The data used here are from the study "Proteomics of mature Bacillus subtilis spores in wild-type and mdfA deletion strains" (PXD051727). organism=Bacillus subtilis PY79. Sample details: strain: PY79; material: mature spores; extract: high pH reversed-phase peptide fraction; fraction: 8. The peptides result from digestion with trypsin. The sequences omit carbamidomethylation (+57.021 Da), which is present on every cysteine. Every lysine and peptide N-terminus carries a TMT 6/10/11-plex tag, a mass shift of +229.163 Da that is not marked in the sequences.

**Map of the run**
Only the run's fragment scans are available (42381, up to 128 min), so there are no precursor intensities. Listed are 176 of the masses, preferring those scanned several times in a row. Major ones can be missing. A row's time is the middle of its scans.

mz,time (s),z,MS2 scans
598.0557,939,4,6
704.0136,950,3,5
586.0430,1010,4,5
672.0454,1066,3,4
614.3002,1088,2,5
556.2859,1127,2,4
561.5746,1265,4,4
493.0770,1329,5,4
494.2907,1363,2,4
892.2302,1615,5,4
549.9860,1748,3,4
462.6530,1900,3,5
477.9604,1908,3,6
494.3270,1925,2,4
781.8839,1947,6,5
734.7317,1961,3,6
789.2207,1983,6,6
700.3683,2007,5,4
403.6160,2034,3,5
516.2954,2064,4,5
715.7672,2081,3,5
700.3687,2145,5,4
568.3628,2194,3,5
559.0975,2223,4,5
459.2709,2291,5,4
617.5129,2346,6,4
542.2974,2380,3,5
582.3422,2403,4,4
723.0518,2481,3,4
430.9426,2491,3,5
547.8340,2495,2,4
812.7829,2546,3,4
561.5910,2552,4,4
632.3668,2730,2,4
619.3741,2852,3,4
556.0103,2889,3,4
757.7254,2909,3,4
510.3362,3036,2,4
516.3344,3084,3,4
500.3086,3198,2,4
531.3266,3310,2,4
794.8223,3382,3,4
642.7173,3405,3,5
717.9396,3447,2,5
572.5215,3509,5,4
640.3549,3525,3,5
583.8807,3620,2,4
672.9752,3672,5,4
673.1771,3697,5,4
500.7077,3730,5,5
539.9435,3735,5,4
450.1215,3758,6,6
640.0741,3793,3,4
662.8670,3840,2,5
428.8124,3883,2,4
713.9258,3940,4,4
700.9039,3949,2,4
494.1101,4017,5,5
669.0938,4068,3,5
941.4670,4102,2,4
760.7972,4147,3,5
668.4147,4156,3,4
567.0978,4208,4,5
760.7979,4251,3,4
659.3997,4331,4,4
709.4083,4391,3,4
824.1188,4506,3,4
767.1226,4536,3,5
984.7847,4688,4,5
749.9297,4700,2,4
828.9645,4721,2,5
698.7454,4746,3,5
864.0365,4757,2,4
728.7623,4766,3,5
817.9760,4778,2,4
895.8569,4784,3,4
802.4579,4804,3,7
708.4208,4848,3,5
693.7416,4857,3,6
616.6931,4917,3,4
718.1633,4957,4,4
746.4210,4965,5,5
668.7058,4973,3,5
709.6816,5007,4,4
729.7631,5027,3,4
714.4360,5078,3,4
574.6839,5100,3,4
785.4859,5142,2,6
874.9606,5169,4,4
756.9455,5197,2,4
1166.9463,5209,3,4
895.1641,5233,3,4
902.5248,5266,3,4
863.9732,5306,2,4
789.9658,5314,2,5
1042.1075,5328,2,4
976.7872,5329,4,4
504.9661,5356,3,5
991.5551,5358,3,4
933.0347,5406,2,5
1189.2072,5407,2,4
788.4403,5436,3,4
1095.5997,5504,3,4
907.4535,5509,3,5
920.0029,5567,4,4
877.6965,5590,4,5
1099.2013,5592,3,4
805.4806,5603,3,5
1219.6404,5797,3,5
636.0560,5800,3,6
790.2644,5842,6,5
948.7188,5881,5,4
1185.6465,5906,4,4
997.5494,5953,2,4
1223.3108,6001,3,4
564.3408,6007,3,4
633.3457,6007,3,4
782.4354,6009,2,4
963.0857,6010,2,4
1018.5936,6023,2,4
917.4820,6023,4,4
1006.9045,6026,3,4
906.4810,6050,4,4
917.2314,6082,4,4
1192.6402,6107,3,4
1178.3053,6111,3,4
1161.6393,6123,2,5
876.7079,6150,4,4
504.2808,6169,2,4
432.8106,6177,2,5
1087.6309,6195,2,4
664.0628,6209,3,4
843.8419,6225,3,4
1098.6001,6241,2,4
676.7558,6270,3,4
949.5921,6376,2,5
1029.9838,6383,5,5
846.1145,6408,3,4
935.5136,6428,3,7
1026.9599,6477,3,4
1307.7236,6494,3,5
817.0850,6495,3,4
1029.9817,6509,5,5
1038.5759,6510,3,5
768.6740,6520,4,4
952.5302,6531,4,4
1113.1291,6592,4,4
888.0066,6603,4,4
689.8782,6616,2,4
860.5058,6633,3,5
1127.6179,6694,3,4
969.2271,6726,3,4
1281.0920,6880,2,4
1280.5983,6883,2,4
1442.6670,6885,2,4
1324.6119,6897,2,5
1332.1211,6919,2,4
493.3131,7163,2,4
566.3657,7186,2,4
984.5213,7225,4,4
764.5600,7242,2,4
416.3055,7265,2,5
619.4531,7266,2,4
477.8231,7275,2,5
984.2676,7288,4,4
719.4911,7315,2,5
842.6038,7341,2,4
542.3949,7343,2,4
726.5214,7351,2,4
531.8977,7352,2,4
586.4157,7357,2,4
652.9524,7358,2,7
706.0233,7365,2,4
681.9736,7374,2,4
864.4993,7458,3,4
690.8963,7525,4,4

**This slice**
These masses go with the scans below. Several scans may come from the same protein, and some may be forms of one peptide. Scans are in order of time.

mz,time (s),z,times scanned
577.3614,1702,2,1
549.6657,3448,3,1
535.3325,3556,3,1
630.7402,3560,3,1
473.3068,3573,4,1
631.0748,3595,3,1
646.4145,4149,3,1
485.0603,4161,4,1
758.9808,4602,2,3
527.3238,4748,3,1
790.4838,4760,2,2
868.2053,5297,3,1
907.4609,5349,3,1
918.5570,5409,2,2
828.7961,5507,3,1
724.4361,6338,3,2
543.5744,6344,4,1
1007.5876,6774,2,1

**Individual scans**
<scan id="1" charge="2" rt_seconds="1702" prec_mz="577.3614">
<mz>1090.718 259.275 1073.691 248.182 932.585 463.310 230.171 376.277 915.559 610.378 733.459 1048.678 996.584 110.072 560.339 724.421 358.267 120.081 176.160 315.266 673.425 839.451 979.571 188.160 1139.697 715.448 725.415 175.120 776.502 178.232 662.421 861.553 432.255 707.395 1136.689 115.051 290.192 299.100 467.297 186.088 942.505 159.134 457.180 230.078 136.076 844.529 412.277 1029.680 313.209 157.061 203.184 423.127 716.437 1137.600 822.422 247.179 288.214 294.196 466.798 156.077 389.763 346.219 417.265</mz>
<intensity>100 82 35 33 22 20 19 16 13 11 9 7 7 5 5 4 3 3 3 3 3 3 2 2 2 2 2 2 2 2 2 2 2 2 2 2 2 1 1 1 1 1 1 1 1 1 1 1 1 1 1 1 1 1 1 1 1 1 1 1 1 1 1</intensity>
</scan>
Matched peaks: none made
Assignment: no reliable match

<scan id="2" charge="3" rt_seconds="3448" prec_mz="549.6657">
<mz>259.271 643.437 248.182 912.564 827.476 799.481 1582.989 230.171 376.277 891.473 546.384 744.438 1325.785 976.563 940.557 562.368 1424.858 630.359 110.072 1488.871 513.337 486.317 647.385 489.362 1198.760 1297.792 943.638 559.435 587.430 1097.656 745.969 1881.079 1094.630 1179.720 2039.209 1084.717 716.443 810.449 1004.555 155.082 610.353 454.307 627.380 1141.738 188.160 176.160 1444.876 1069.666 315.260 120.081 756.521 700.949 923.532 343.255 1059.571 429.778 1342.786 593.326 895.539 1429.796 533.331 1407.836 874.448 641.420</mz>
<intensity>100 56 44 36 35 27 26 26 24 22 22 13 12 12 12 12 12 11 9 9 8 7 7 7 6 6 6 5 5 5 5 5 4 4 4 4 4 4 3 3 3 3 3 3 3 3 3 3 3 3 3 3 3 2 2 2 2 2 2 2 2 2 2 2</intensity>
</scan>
Matched peaks: y1 +K 376.277 | y2 +I 489.362 | y3 +G 546.384 | y4 +P 643.437 | y5 +L 756.521 | b4 647.385 | b5 +P 744.438 | b6 +M[Oxidation] 891.473 | b7 +L 1004.555 | b4-NH3 630.359 | b6-CH4SO 827.476 | b6-NH3 874.448 | b7-CH4SO 940.557 | b9-CH4SO 1094.630 | a3 562.368 | a5 716.443 | a7 976.563 | F immonium 120.081 | intact tag 230.171
Assignment: RGFGPM[Oxidation]LPGIK
Confidence: 99%
From: Ornithine aminotransferase (rocD, P38021)

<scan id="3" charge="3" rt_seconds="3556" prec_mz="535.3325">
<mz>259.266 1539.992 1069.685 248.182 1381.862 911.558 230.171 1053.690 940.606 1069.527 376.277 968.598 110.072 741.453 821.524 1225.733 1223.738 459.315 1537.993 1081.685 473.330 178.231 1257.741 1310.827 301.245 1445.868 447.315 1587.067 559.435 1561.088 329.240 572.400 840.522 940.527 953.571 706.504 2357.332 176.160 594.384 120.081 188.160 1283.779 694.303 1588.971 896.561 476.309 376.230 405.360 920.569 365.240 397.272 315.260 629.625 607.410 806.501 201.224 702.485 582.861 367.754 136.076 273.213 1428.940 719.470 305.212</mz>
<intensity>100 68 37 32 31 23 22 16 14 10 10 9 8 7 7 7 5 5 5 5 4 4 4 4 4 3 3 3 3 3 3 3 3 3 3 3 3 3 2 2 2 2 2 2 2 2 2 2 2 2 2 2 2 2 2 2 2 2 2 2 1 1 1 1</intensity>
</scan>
Matched peaks: y1 +K 376.277 | b2 2+ +KF 367.754 | b3 +S 821.524 | b4 +F 968.598 | b5 +I 1081.685 | y2-CH4SO 459.315 | y3-CH4SO 572.400 | y4-CH4SO 719.470 | y5-CH4SO 806.501 | y6-CH4SO 953.571 | a1 559.435 | a2 706.504 | a4 940.606 | a5 1053.690 | F immonium 120.081 | intact tag 230.171
Assignment: KFSFIM[Oxidation]K
Confidence: 90%
From: Putative 8-oxo-dGTP diphosphatase YtkD (ytkD, O35013)

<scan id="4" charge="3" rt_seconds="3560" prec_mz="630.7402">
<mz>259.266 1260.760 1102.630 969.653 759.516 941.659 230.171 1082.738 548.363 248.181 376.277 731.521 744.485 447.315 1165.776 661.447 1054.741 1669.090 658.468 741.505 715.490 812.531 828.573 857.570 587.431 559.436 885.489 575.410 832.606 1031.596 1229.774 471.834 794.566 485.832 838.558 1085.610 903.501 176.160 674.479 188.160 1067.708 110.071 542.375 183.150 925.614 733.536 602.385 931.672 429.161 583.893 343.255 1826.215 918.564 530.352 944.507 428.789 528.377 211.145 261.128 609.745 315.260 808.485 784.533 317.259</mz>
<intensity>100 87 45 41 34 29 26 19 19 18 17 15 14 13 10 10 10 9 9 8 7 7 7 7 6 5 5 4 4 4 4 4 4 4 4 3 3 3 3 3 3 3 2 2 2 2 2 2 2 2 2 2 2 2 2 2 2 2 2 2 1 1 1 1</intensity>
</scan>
Matched peaks: y1 +K 376.277 | y2 +A 447.315 | y3 +T 548.363 | y4 +L 661.447 | y5 +M[Oxidation] 808.485 | b1 +K 587.431 | b2 +A 658.468 | b3 +T 759.516 | b4 2+ +P 428.789 | b5 +I 969.653 | b6 +I 1082.738 | b7 +M[Oxidation] 1229.774 | y3-H2O 530.352 | y5-CH4SO 744.485 | y6-CH4SO 857.570 | y8-CH4SO 1067.708 | b3-H2O 741.505 | b4-H2O 838.558 | b7-CH4SO 1165.776 | a1 559.436 | a3 731.521 | a5 941.659 | a6 1054.741 | intact tag 230.171
Assignment: KATPIIM[Oxidation]LTAK
Confidence: 99%
From: Transcriptional regulatory protein ResD (resD, P35163)

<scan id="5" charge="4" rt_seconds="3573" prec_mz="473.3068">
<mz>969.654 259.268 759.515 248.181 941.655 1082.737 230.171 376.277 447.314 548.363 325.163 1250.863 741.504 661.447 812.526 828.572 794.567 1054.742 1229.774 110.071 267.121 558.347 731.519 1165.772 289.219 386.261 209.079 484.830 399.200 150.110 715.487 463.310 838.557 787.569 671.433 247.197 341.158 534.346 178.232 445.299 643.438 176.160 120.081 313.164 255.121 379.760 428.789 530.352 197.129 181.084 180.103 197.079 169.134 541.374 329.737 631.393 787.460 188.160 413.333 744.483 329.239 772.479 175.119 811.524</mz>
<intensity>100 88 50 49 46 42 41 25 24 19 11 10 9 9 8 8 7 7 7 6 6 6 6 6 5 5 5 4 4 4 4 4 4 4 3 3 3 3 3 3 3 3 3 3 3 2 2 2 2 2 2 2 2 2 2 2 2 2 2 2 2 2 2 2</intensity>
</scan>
Same neutral mass as scan 4, at another charge and at about the same time. Shared peaks include that scan's b4 2+, b5, b6, b7, y1, y2, y3 and y4.
Matched peaks: y1 +K 376.277 | y2 +A 447.314 | y3 +T 548.363 | y4 +L 661.447 | b2 2+ +KA 329.737 | b3 +T 759.515 | b4 2+ +P 428.789 | b5 +I 969.654 | b6 +I 1082.737 | b7 +M[Oxidation] 1229.774 | y3-H2O 530.352 | y4-H2O 643.438 | y5-CH4SO 744.483 | b3-H2O 741.504 | b4-H2O 838.557 | b7-CH4SO 1165.772 | a3 731.519 | a5 941.655 | a6 1054.742 | intact tag 230.171
Assignment: KATPIIM[Oxidation]LTAK
Confidence: 99%
From: Transcriptional regulatory protein ResD (resD, P35163)

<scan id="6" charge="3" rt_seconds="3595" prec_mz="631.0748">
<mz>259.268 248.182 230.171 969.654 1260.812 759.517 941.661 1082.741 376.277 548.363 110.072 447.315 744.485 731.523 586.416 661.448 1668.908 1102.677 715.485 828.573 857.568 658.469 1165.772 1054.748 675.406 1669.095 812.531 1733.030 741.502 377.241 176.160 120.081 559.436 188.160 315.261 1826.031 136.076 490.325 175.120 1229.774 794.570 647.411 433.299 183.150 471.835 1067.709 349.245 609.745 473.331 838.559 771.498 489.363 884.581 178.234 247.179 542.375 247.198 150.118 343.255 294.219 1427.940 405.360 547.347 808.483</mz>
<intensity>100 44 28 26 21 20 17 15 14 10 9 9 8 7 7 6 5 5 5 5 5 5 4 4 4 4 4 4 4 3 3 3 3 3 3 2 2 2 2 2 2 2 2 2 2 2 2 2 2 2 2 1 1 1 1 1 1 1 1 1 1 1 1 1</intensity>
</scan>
Matched peaks: y1 +K 376.277 | y2 +A 447.315 | y3 +T 548.363 | y4 +L 661.448 | y5 +M[Oxidation] 808.483 | b1 2+ +K 294.219 | b2 +A 658.469 | b3 +T 759.517 | b5 +PI 969.654 | b6 +I 1082.741 | b7 +M[Oxidation] 1229.774 | y5-CH4SO 744.485 | y6-CH4SO 857.568 | y8-CH4SO 1067.709 | b3-H2O 741.502 | b4-H2O 838.559 | b7-CH4SO 1165.772 | a1 559.436 | a3 731.523 | a5 941.661 | a6 1054.748 | intact tag 230.171
Assignment: KATPIIM[Oxidation]LTAK at M+1
Confidence: 99%
From: Transcriptional regulatory protein ResD (resD, P35163)

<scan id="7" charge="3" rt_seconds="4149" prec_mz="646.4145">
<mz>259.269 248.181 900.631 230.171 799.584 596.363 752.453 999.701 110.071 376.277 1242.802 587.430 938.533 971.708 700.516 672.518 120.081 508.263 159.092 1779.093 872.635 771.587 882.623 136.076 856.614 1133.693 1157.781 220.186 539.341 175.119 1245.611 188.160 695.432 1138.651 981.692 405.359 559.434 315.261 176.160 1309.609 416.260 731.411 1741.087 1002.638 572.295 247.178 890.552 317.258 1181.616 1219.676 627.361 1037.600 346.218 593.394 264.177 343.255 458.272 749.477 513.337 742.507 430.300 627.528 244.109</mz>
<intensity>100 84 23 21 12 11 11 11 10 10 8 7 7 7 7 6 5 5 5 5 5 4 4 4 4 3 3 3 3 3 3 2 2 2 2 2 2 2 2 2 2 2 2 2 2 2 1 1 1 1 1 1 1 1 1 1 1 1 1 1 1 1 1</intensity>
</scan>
Matched peaks: y1 +K 376.277 | y2 +Y 539.341 | y3 +G 596.363 | y4 +V 695.432 | y5 +G 752.453 | y6 +W 938.533 | y7 +V 1037.600 | y8 +T 1138.651 | b1 +K 587.430 | b2 +I 700.516 | b3 +V 799.584 | b4 +T 900.631 | b5 +V 999.701 | b6 2+ +W 593.394 | b7 +G 1242.802 | b4-H2O 882.623 | b5-H2O 981.692 | a1 559.434 | a2 672.518 | a3 771.587 | a4 872.635 | a5 971.708 | Y immonium 136.076 | W immonium 159.092 | intact tag 230.171
Assignment: KIVTVWGVGYK
Confidence: 90%
From: Transcriptional regulatory protein ResD (resD, P35163)

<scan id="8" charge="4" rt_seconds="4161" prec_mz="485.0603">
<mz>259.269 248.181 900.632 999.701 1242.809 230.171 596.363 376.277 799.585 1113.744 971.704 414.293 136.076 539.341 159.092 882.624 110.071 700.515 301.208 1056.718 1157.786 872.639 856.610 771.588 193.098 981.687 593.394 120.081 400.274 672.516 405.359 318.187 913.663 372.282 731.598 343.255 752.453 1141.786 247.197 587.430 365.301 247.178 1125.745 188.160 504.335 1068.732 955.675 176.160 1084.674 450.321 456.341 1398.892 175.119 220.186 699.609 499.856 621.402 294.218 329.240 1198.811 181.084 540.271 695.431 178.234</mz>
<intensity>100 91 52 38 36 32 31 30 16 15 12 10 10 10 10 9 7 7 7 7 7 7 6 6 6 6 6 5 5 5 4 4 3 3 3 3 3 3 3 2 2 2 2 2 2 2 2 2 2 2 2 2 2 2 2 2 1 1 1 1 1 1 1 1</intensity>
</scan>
Same neutral mass as scan 7, in a different charge state and at about the same time. Recurring here: that scan's b5, b6 2+, b7, y1, y2, y3, y4 and y5.
Matched peaks: y1 +K 376.277 | y2 +Y 539.341 | y3 +G 596.363 | y4 +V 695.431 | y5 +G 752.453 | b1 +K 587.430 | b1 2+ 294.218 | b2 +I 700.515 | b3 +V 799.585 | b4 +T 900.632 | b5 +V 999.701 | b6 2+ +W 593.394 | b7 +G 1242.809 | b9 +VG 1398.892 | b4-H2O 882.624 | b5-H2O 981.687 | a2 672.516 | a3 771.588 | a4 872.639 | a5 971.704 | Y immonium 136.076 | W immonium 159.092 | intact tag 230.171
Assignment: KIVTVWGVGYK
Confidence: 99%
From: Transcriptional regulatory protein ResD (resD, P35163)

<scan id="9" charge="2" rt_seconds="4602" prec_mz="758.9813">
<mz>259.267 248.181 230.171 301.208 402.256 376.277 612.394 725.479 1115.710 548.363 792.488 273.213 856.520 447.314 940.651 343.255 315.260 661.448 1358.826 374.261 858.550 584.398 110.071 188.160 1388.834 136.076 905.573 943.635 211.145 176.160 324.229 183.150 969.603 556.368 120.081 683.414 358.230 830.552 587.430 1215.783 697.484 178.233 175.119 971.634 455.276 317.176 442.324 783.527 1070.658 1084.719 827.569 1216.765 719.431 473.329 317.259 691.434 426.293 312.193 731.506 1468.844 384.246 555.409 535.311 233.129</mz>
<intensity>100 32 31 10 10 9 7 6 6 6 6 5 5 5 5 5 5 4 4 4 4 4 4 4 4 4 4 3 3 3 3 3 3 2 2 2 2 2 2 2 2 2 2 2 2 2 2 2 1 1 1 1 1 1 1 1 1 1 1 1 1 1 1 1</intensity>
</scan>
Compared with scan 5, the neutral mass is about 373.25 Da lighter. Shared peaks include scan 5's y1, y2, y3 and y4. Moved by the same mass: that scan's b7 to 856.520 (b6 here).
Matched peaks: y1 +K 376.277 | y2 +A 447.314 | y3 +T 548.363 | y4 +L 661.448 | y5 +M 792.488 | y6 +I 905.573 | y8 +PI 1115.710 | y9 +T 1216.765 | b1 +A 301.208 | b2 +T 402.256 | b4 +PI 612.394 | b5 +I 725.479 | b6 +M 856.520 | b7 +L 969.603 | b8 +T 1070.658 | b2-H2O 384.246 | a1 273.213 | a2 374.261 | a4 584.398 | a5 697.484 | internal TPI 312.193 | internal PII 324.229 | intact tag 230.171
Assignment: ATPIIMLTAK
Confidence: 99%
From: Transcriptional regulatory protein ResD (resD, P35163)

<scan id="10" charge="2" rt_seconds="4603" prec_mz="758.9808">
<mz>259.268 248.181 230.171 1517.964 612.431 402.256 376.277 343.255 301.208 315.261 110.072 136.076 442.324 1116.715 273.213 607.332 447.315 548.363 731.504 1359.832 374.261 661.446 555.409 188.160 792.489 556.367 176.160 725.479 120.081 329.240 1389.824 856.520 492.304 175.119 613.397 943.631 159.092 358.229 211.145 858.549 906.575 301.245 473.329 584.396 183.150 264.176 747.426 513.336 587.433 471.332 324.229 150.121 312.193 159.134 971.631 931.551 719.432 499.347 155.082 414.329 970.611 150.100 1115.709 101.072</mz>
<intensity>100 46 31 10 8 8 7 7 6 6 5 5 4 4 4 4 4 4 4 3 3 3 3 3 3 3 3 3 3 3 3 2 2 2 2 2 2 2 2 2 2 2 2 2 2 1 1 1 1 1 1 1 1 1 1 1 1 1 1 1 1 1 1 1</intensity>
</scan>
The same precursor as scan 9 and at about the same time. The peaks in common include scan 9's b5, b6, y1, y2, y3, y4, y5 and y8.
Matched peaks: y1 +K 376.277 | y2 +A 447.315 | y3 +T 548.363 | y4 +L 661.446 | y5 +M 792.489 | y8 +PII 1115.709 | b1 +A 301.208 | b2 +T 402.256 | b5 +PII 725.479 | b6 +M 856.520 | a1 273.213 | a2 374.261 | intact tag 230.171
Assignment: ATPIIMLTAK
Confidence: 90%
From: Transcriptional regulatory protein ResD (resD, P35163)

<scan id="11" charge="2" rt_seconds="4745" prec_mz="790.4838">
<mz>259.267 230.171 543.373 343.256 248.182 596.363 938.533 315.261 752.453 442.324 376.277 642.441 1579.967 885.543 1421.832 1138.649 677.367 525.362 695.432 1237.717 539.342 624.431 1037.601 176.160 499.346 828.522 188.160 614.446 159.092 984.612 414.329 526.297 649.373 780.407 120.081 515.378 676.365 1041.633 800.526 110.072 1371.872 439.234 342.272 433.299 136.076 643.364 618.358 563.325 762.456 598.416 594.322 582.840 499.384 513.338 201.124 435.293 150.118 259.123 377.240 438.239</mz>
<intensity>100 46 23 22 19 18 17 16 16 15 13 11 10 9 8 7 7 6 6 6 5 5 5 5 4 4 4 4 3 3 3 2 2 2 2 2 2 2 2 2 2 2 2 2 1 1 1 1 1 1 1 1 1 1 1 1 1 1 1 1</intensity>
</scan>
Against scan 8, this peptide measures about 357.26 Da lighter. The peaks in common include that scan's y1, y2, y3, y4 and y5. Shifted by that mass: that scan's b2 to 343.256 (b1 here), b3 to 442.324 (b2 here), b4 to 543.373 (b3 here), b5 to 642.441 (b4 here), b7 to 885.543 (b6 here).
Matched peaks: y1 +K 376.277 | y2 +Y 539.342 | y3 +G 596.363 | y4 +V 695.432 | y5 +G 752.453 | y6 +W 938.533 | y7 +V 1037.601 | y8 +T 1138.649 | y9 +V 1237.717 | b1 +I 343.256 | b2 +V 442.324 | b3 +T 543.373 | b4 +V 642.441 | b5 +W 828.522 | b6 +G 885.543 | b7 +V 984.612 | b8 +G 1041.633 | b3-H2O 525.362 | b4-H2O 624.431 | a1 315.261 | a2 414.329 | a3 515.378 | a4 614.446 | a5 800.526 | prec 1579.967 | internal VT 201.124 | Y immonium 136.076 | W immonium 159.092 | intact tag 230.171
Assignment: IVTVWGVGYK
Confidence: 99%
From: Transcriptional regulatory protein ResD (resD, P35163)

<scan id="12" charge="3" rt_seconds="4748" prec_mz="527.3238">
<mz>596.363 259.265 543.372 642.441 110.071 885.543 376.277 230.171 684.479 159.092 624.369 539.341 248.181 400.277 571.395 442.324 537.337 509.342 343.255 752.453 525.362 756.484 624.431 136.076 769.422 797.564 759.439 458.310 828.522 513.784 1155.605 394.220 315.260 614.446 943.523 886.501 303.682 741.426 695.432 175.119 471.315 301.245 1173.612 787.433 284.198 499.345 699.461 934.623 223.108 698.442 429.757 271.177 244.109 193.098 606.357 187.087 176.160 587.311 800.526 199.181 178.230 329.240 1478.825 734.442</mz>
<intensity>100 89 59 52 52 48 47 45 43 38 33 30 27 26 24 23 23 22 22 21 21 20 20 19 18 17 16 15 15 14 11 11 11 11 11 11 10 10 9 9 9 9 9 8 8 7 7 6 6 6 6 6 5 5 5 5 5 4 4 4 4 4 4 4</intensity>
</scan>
Same neutral mass as scan 11, at another charge and at about the same time. Shared peaks include scan 11's b4, b5, b6, y1, y2, y3, y4 and y5.
Matched peaks: y1 +K 376.277 | y2 +Y 539.341 | y3 +G 596.363 | y4 +V 695.432 | y5 +G 752.453 | b1 +I 343.255 | b2 +V 442.324 | b3 +T 543.372 | b4 +V 642.441 | b5 +W 828.522 | b6 +G 885.543 | b3-H2O 525.362 | b4-H2O 624.431 | a1 315.260 | a4 614.446 | a5 800.526 | internal WG 244.109 | Y immonium 136.076 | W immonium 159.092 | intact tag 230.171
Assignment: IVTVWGVGYK
Confidence: 99%
From: Transcriptional regulatory protein ResD (resD, P35163)

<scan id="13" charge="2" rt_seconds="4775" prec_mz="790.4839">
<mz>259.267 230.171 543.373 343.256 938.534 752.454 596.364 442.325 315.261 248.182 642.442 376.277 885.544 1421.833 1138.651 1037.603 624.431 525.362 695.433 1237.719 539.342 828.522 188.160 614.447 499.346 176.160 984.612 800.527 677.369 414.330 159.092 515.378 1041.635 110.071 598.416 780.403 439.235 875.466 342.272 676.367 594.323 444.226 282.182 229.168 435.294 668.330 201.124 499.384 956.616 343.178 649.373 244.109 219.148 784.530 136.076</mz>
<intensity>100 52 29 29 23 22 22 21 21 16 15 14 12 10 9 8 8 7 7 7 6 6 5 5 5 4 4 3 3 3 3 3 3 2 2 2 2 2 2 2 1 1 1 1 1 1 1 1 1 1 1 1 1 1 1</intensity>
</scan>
Same precursor as scan 11. Shared peaks include that scan's y2, y3, y4, y5, y6, y7, y8 and y9.
Matched peaks: y1 +K 376.277 | y2 +Y 539.342 | y3 +G 596.364 | y4 +V 695.433 | y5 +G 752.454 | y6 +W 938.534 | y7 +V 1037.603 | y8 +T 1138.651 | y9 +V 1237.719 | b1 +I 343.256 | b2 +V 442.325 | b3 +T 543.373 | b4 +V 642.442 | b5 +W 828.522 | b6 +G 885.544 | b7 +V 984.612 | b8 +G 1041.635 | b3-H2O 525.362 | b4-H2O 624.431 | a1 315.261 | a2 414.330 | a3 515.378 | a4 614.447 | a5 800.527 | a7 956.616 | internal VT 201.124 | internal WG 244.109 | internal VWG 343.178 | internal TVWG 444.226 | Y immonium 136.076 | W immonium 159.092 | intact tag 230.171
Assignment: IVTVWGVGYK
Confidence: 99%
From: Transcriptional regulatory protein ResD (resD, P35163)

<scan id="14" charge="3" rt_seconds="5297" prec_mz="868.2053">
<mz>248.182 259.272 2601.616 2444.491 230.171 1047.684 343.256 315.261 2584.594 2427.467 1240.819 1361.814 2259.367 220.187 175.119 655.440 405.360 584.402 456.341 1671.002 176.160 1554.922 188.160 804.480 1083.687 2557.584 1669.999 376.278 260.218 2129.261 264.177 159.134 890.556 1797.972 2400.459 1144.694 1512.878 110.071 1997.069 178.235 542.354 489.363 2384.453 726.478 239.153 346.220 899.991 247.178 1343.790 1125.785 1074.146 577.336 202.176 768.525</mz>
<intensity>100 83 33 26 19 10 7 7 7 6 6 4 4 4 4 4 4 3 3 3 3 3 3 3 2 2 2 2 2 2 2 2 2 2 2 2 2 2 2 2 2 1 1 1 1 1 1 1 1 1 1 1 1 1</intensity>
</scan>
Matched peaks: y1 +R 175.119 | y5 577.336 | y7 +KI 1047.684 | y10 +QAD 1361.814 | y16 2259.367 | b1 +I 343.256 | b2 +I 456.341 | b3 +Q 584.402 | b4 +A 655.440 | b5 +L 768.525 | b6 +K 1125.785 | b7 +D 1240.819 | b10 +QAD 1554.922 | b16 2427.467 | y8-H2O 1144.694 | y10-H2O 1343.790 | y15-NH3 2129.261 | a1 315.261 | prec 2601.616 | intact tag 230.171
Assignment: IIQALKDQADKITLTSR at M+1
Confidence: 99%
From: Ornithine aminotransferase (rocD, P38021)

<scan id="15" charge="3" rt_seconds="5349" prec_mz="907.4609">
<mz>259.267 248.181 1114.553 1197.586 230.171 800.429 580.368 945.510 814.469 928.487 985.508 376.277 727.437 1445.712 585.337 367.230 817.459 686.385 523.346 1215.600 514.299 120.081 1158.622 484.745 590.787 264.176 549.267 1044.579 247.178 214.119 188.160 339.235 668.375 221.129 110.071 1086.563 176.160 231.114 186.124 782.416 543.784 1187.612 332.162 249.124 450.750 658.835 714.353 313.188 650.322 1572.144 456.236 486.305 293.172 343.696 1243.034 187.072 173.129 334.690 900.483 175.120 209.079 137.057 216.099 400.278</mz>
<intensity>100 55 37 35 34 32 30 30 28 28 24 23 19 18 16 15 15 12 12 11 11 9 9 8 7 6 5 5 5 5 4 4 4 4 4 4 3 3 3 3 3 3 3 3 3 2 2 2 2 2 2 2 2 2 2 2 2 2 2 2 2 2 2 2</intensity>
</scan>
Matched peaks: y1 +K 376.277 | y2 +F 523.346 | y3 +G 580.368 | y4 +F 727.437 | y5 +S 814.469 | y6 +M 945.510 | y7 +V 1044.579 | y8 +N 1158.622 | b1 +H 367.230 | b2 +F 514.299 | b3 +A 585.337 | b3 2+ 293.172 | b4 +T 686.385 | b4 2+ 343.696 | b5 +N 800.429 | b6 +Q 928.487 | b7 +G 985.508 | b8 +E 1114.553 | b9 +T 1215.600 | b4-H2O 668.375 | b4-H2O 2+ 334.690 | b5-H2O 782.416 | b6-NH3 2+ 456.236 | b7-NH3 2+ 484.745 | b8-NH3 2+ 549.267 | b9-H2O 1197.586 | b11-H2O 1445.712 | a1 339.235 | a2 486.305 | a8 1086.563 | a9 1187.612 | internal VN-CO 186.124 | internal GE 187.072 | internal VN 214.119 | internal TN 216.099 | internal TF-CO 221.129 | internal TF-H2O 231.114 | internal TF 249.124 | internal VNV 313.188 | H immonium 110.071 | F immonium 120.081 | intact tag 230.171
Assignment: HFATNQGETFTVNVMSFGFK
Confidence: 90%
From: Nucleotide-binding protein YvcJ (yvcJ, O06973)

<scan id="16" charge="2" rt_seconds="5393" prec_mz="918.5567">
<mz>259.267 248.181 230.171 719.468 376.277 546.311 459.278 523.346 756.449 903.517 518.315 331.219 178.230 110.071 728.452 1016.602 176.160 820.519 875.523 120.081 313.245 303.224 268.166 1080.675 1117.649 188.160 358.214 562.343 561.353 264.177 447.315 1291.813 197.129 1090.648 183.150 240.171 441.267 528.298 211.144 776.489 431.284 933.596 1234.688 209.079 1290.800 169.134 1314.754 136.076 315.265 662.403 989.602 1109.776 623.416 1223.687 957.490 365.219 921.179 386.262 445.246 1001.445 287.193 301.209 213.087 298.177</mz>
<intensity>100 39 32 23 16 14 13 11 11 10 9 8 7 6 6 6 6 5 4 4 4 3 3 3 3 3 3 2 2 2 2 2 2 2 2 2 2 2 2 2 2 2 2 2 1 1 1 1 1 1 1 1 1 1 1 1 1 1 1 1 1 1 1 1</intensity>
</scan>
Matched peaks: y1 +K 376.277 | y2 +F 523.346 | y4 +PV 719.468 | y5 +T 820.519 | y6 +L 933.596 | y7 +F 1080.675 | y9 +PI 1290.800 | b1 +T 331.219 | b2 +Q 459.278 | b3 +S 546.311 | b5 +PI 756.449 | b6 +F 903.517 | b7 +L 1016.602 | b8 +T 1117.649 | b2-H2O 441.267 | b3-H2O 528.298 | a1 303.224 | a2 431.284 | a3 518.315 | a5 728.452 | a6 875.523 | internal SPI 298.177 | internal PIF 358.214 | internal SPIF 445.246 | F immonium 120.081 | intact tag 230.171 | y9 iso1 1291.813
Assignment: TQSPIFLTPVFK
Confidence: 99%
From: Putative mannose-6-phosphate isomerase YvyI (yvyI, P39841)

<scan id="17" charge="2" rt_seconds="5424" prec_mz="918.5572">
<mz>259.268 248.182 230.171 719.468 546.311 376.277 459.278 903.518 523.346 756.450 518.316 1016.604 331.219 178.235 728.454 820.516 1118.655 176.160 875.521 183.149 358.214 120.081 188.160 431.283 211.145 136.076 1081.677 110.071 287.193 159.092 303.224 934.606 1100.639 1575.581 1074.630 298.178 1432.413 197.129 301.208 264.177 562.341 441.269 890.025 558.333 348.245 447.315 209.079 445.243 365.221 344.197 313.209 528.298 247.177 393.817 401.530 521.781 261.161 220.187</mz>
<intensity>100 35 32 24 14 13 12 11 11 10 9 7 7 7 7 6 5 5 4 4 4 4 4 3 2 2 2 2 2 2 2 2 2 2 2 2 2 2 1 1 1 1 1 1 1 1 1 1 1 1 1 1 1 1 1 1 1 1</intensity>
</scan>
Same precursor as scan 16. The peaks in common include scan 16's b3, b5, b6, b7, y1, y2, y4 and y5.
Matched peaks: y1 +K 376.277 | y2 +F 523.346 | y4 +PV 719.468 | y5 +T 820.516 | b1 +T 331.219 | b2 +Q 459.278 | b3 +S 546.311 | b5 +PI 756.450 | b6 +F 903.518 | b7 +L 1016.604 | b2-H2O 441.269 | b3-H2O 528.298 | a1 303.224 | a2 431.283 | a3 518.316 | a5 728.454 | a6 875.521 | internal SPI 298.178 | internal PVF 344.197 | internal PIF 358.214 | internal SPIF 445.243 | F immonium 120.081 | intact tag 230.171
Assignment: TQSPIFLTPVFK
Confidence: 99%
From: Putative mannose-6-phosphate isomerase YvyI (yvyI, P39841)

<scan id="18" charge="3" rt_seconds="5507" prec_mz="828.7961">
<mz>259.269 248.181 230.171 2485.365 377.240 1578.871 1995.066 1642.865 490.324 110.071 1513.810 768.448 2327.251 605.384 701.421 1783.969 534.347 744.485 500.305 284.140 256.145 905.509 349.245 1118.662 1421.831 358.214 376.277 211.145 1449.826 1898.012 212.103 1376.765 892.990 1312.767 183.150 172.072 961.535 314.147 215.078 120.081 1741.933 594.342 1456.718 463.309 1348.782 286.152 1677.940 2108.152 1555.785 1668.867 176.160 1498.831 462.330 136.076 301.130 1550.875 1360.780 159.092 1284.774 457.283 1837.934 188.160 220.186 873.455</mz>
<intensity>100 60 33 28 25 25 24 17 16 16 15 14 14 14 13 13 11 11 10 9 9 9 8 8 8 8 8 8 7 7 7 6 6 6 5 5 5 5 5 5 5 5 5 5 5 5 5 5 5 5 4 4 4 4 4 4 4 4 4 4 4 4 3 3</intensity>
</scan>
Matched peaks: y1 +K 376.277 | y3 +TG 534.347 | y5 +PL 744.485 | y8 +SMR 1118.662 | y10 +IE 1360.780 | y13 +PYY 1783.969 | y14 +N 1898.012 | y15 +P 1995.066 | y16 +L 2108.152 | b1 +F 377.240 | b2 +L 490.324 | b4 +PN 701.421 | b6 +PY 961.535 | a1 349.245 | a2 462.330 | F immonium 120.081 | Y immonium 136.076 | intact tag 230.171
Assignment: FLPNPYYIESMRPLTGK
Confidence: 99%
From: Nucleotide-binding protein YvcJ (yvcJ, O06973)

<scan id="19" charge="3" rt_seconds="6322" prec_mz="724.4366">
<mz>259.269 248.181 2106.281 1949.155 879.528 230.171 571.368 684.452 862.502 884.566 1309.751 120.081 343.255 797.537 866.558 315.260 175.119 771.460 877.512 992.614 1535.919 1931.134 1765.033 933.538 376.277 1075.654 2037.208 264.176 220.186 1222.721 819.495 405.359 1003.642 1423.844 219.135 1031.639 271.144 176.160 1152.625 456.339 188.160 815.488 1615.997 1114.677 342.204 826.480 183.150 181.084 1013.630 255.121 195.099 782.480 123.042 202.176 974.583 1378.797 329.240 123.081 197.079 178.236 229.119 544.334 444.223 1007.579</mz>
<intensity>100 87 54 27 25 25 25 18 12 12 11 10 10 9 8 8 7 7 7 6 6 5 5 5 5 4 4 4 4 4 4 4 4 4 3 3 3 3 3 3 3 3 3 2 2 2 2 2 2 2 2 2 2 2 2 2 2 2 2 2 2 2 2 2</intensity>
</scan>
Matched peaks: y1 +R 175.119 | y4 +SYK 782.480 | y5 +P 879.528 | y6 +L 992.614 | b1 +L 343.255 | b2 +I 456.339 | b3 +D 571.368 | b4 +L 684.452 | b5 +L 797.537 | b6 +S 884.566 | b7 +F 1031.639 | y5-NH3 862.502 | y7-CH4SO 1075.654 | y8-CH4SO 1222.721 | y9-CH4SO 1309.751 | y11-CH4SO 1535.919 | b6-H2O 866.558 | b7-H2O 1013.630 | b8-CH4SO 1114.677 | a1 315.260 | a7 1003.642 | internal IDL 342.204 | F immonium 120.081 | intact tag 230.171
Assignment: LIDLLSFM[Oxidation]LPSYKR at M+1
Confidence: 90%
From: Nucleotide-binding protein YvcJ (yvcJ, O06973)

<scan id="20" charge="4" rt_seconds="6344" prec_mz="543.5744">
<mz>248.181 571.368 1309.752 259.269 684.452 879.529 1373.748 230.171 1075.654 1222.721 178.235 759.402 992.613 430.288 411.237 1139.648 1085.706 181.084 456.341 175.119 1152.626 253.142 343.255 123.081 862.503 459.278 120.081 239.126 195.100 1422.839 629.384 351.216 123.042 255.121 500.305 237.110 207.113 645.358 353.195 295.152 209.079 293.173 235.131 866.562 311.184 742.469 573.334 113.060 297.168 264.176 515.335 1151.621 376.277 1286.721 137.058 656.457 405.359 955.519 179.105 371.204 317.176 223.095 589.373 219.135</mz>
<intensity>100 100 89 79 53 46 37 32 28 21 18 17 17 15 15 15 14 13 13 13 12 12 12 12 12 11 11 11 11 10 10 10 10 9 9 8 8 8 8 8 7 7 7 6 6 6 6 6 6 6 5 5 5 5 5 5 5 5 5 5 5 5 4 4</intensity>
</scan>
Matched peaks: y1 +R 175.119 | y5 879.529 | y6 +L 992.613 | y7 +M[Oxidation] 1139.648 | y8 +F 1286.721 | y9 +S 1373.748 | b1 +L 343.255 | b2 +I 456.341 | b3 +D 571.368 | b4 +L 684.452 | y5-NH3 862.503 | y7-CH4SO 1075.654 | y8-CH4SO 1222.721 | y9-CH4SO 1309.752 | y10-CH4SO 1422.839 | b6-H2O 866.562 | a4 656.457 | F immonium 120.081 | intact tag 230.171
Assignment: LIDLLSFM[Oxidation]LPSYKR at M+1
Confidence: 99%
From: Nucleotide-binding protein YvcJ (yvcJ, O06973)

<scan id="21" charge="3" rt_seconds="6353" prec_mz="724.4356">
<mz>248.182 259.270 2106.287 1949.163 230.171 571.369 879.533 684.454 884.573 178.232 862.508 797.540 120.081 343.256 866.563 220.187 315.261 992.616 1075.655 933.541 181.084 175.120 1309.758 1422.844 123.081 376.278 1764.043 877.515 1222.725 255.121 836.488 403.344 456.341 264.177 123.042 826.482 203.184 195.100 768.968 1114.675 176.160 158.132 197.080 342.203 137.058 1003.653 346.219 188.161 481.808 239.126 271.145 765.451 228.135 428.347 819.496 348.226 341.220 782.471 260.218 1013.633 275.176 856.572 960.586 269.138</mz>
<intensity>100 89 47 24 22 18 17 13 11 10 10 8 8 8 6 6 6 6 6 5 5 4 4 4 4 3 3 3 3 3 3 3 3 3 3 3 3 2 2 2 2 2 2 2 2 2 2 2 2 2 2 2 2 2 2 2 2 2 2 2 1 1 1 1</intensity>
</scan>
Matched peaks: y1 +R 175.120 | y3 2+ +YK 348.226 | y4 +S 782.471 | y5 +P 879.533 | y6 +L 992.616 | b1 +L 343.256 | b2 +I 456.341 | b3 +D 571.369 | b4 +L 684.454 | b5 +L 797.540 | b6 +S 884.573 | y4-NH3 765.451 | y5-NH3 862.508 | y7-CH4SO 1075.655 | y8-CH4SO 1222.725 | y9-CH4SO 1309.758 | y10-CH4SO 1422.844 | y13-CH4SO 1764.043 | b6-H2O 866.563 | b7-H2O 1013.633 | b8-CH4SO 1114.675 | a1 315.261 | a2 428.347 | a6 856.572 | internal IDL 342.203 | F immonium 120.081 | intact tag 230.171
Assignment: LIDLLSFM[Oxidation]LPSYKR at M+1
Confidence: 90%
From: Nucleotide-binding protein YvcJ (yvcJ, O06973)

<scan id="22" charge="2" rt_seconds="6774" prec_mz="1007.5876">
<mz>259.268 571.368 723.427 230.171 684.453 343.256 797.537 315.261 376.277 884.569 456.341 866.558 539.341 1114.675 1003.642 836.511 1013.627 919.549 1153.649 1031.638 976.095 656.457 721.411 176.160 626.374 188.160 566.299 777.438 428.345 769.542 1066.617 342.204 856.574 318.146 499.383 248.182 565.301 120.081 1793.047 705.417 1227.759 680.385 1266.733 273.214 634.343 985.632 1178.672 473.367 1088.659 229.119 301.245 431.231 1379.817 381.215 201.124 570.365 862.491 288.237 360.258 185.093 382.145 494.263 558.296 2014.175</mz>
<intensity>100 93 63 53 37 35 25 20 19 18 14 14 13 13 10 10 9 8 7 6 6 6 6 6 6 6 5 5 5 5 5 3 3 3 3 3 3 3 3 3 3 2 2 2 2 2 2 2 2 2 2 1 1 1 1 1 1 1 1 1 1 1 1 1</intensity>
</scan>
Matched peaks: y1 +K 376.277 | y2 +Y 539.341 | y3 +S 626.374 | y4 +P 723.427 | y5 +L 836.511 | b1 +L 343.256 | b2 +I 456.341 | b3 +D 571.368 | b4 +L 684.453 | b5 +L 797.537 | b6 +S 884.569 | b7 +F 1031.638 | b8 +M[Oxidation] 1178.672 | y4-H2O 705.417 | y6-CH4SO 919.549 | y7-CH4SO 1066.617 | y8-CH4SO 1153.649 | y9-CH4SO 1266.733 | y10-CH4SO 1379.817 | b6-H2O 866.558 | b7-H2O 1013.627 | b8-CH4SO 1114.675 | b9-CH4SO 1227.759 | a1 315.261 | a2 428.345 | a4 656.457 | a5 769.542 | a6 856.574 | a7 1003.642 | prec 2014.175 | internal PS 185.093 | internal LS 201.124 | internal ID 229.119 | internal IDL 342.204 | internal SFM[Oxidation] 382.145 | F immonium 120.081 | intact tag 230.171
Assignment: LIDLLSFM[Oxidation]LPSYK
Confidence: 99%
From: Nucleotide-binding protein YvcJ (yvcJ, O06973)

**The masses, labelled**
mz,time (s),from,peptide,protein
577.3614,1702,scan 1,no label,-
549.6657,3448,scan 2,RGFGPM[Oxidation]LPGIK,rocD
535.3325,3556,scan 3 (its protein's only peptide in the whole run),KFSFIM[Oxidation]K,ytkD (rests on one peptide)
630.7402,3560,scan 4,KATPIIM[Oxidation]LTAK,resD
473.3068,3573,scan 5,KATPIIM[Oxidation]LTAK,resD
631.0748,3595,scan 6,KATPIIM[Oxidation]LTAK at M+1,resD
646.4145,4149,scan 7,KIVTVWGVGYK,resD
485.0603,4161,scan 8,KIVTVWGVGYK,resD
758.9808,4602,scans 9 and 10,ATPIIMLTAK,resD
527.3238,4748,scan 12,IVTVWGVGYK,resD
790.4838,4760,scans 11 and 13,IVTVWGVGYK,resD
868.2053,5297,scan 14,IIQALKDQADKITLTSR at M+1,rocD
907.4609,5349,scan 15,HFATNQGETFTVNVMSFGFK,yvcJ
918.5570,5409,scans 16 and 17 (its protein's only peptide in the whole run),TQSPIFLTPVFK,yvyI (rests on one peptide)
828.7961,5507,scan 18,FLPNPYYIESMRPLTGK,yvcJ
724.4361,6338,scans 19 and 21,LIDLLSFM[Oxidation]LPSYKR at M+1,yvcJ
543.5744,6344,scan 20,LIDLLSFM[Oxidation]LPSYKR at M+1,yvcJ
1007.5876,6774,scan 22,LIDLLSFM[Oxidation]LPSYK,yvcJ

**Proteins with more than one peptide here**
- Scans 2 and 14: 2 peptides of Ornithine aminotransferase (rocD, P38021). These scans cover residues 64-80 and 162-172 of its 401 residues.
- Scans 4, 5, 6, 7, 8, 9, 10, 11, 12 and 13: 4 peptides of Transcriptional regulatory protein ResD (resD, P35163). These scans cover residues 76-86 and 224-234 of its 240 residues.
- Scans 15, 18, 19, 20, 21 and 22: 4 peptides of Nucleotide-binding protein YvcJ (yvcJ, O06973). These scans cover residues 162-181, 196-212 and 233-246 of its 295 residues.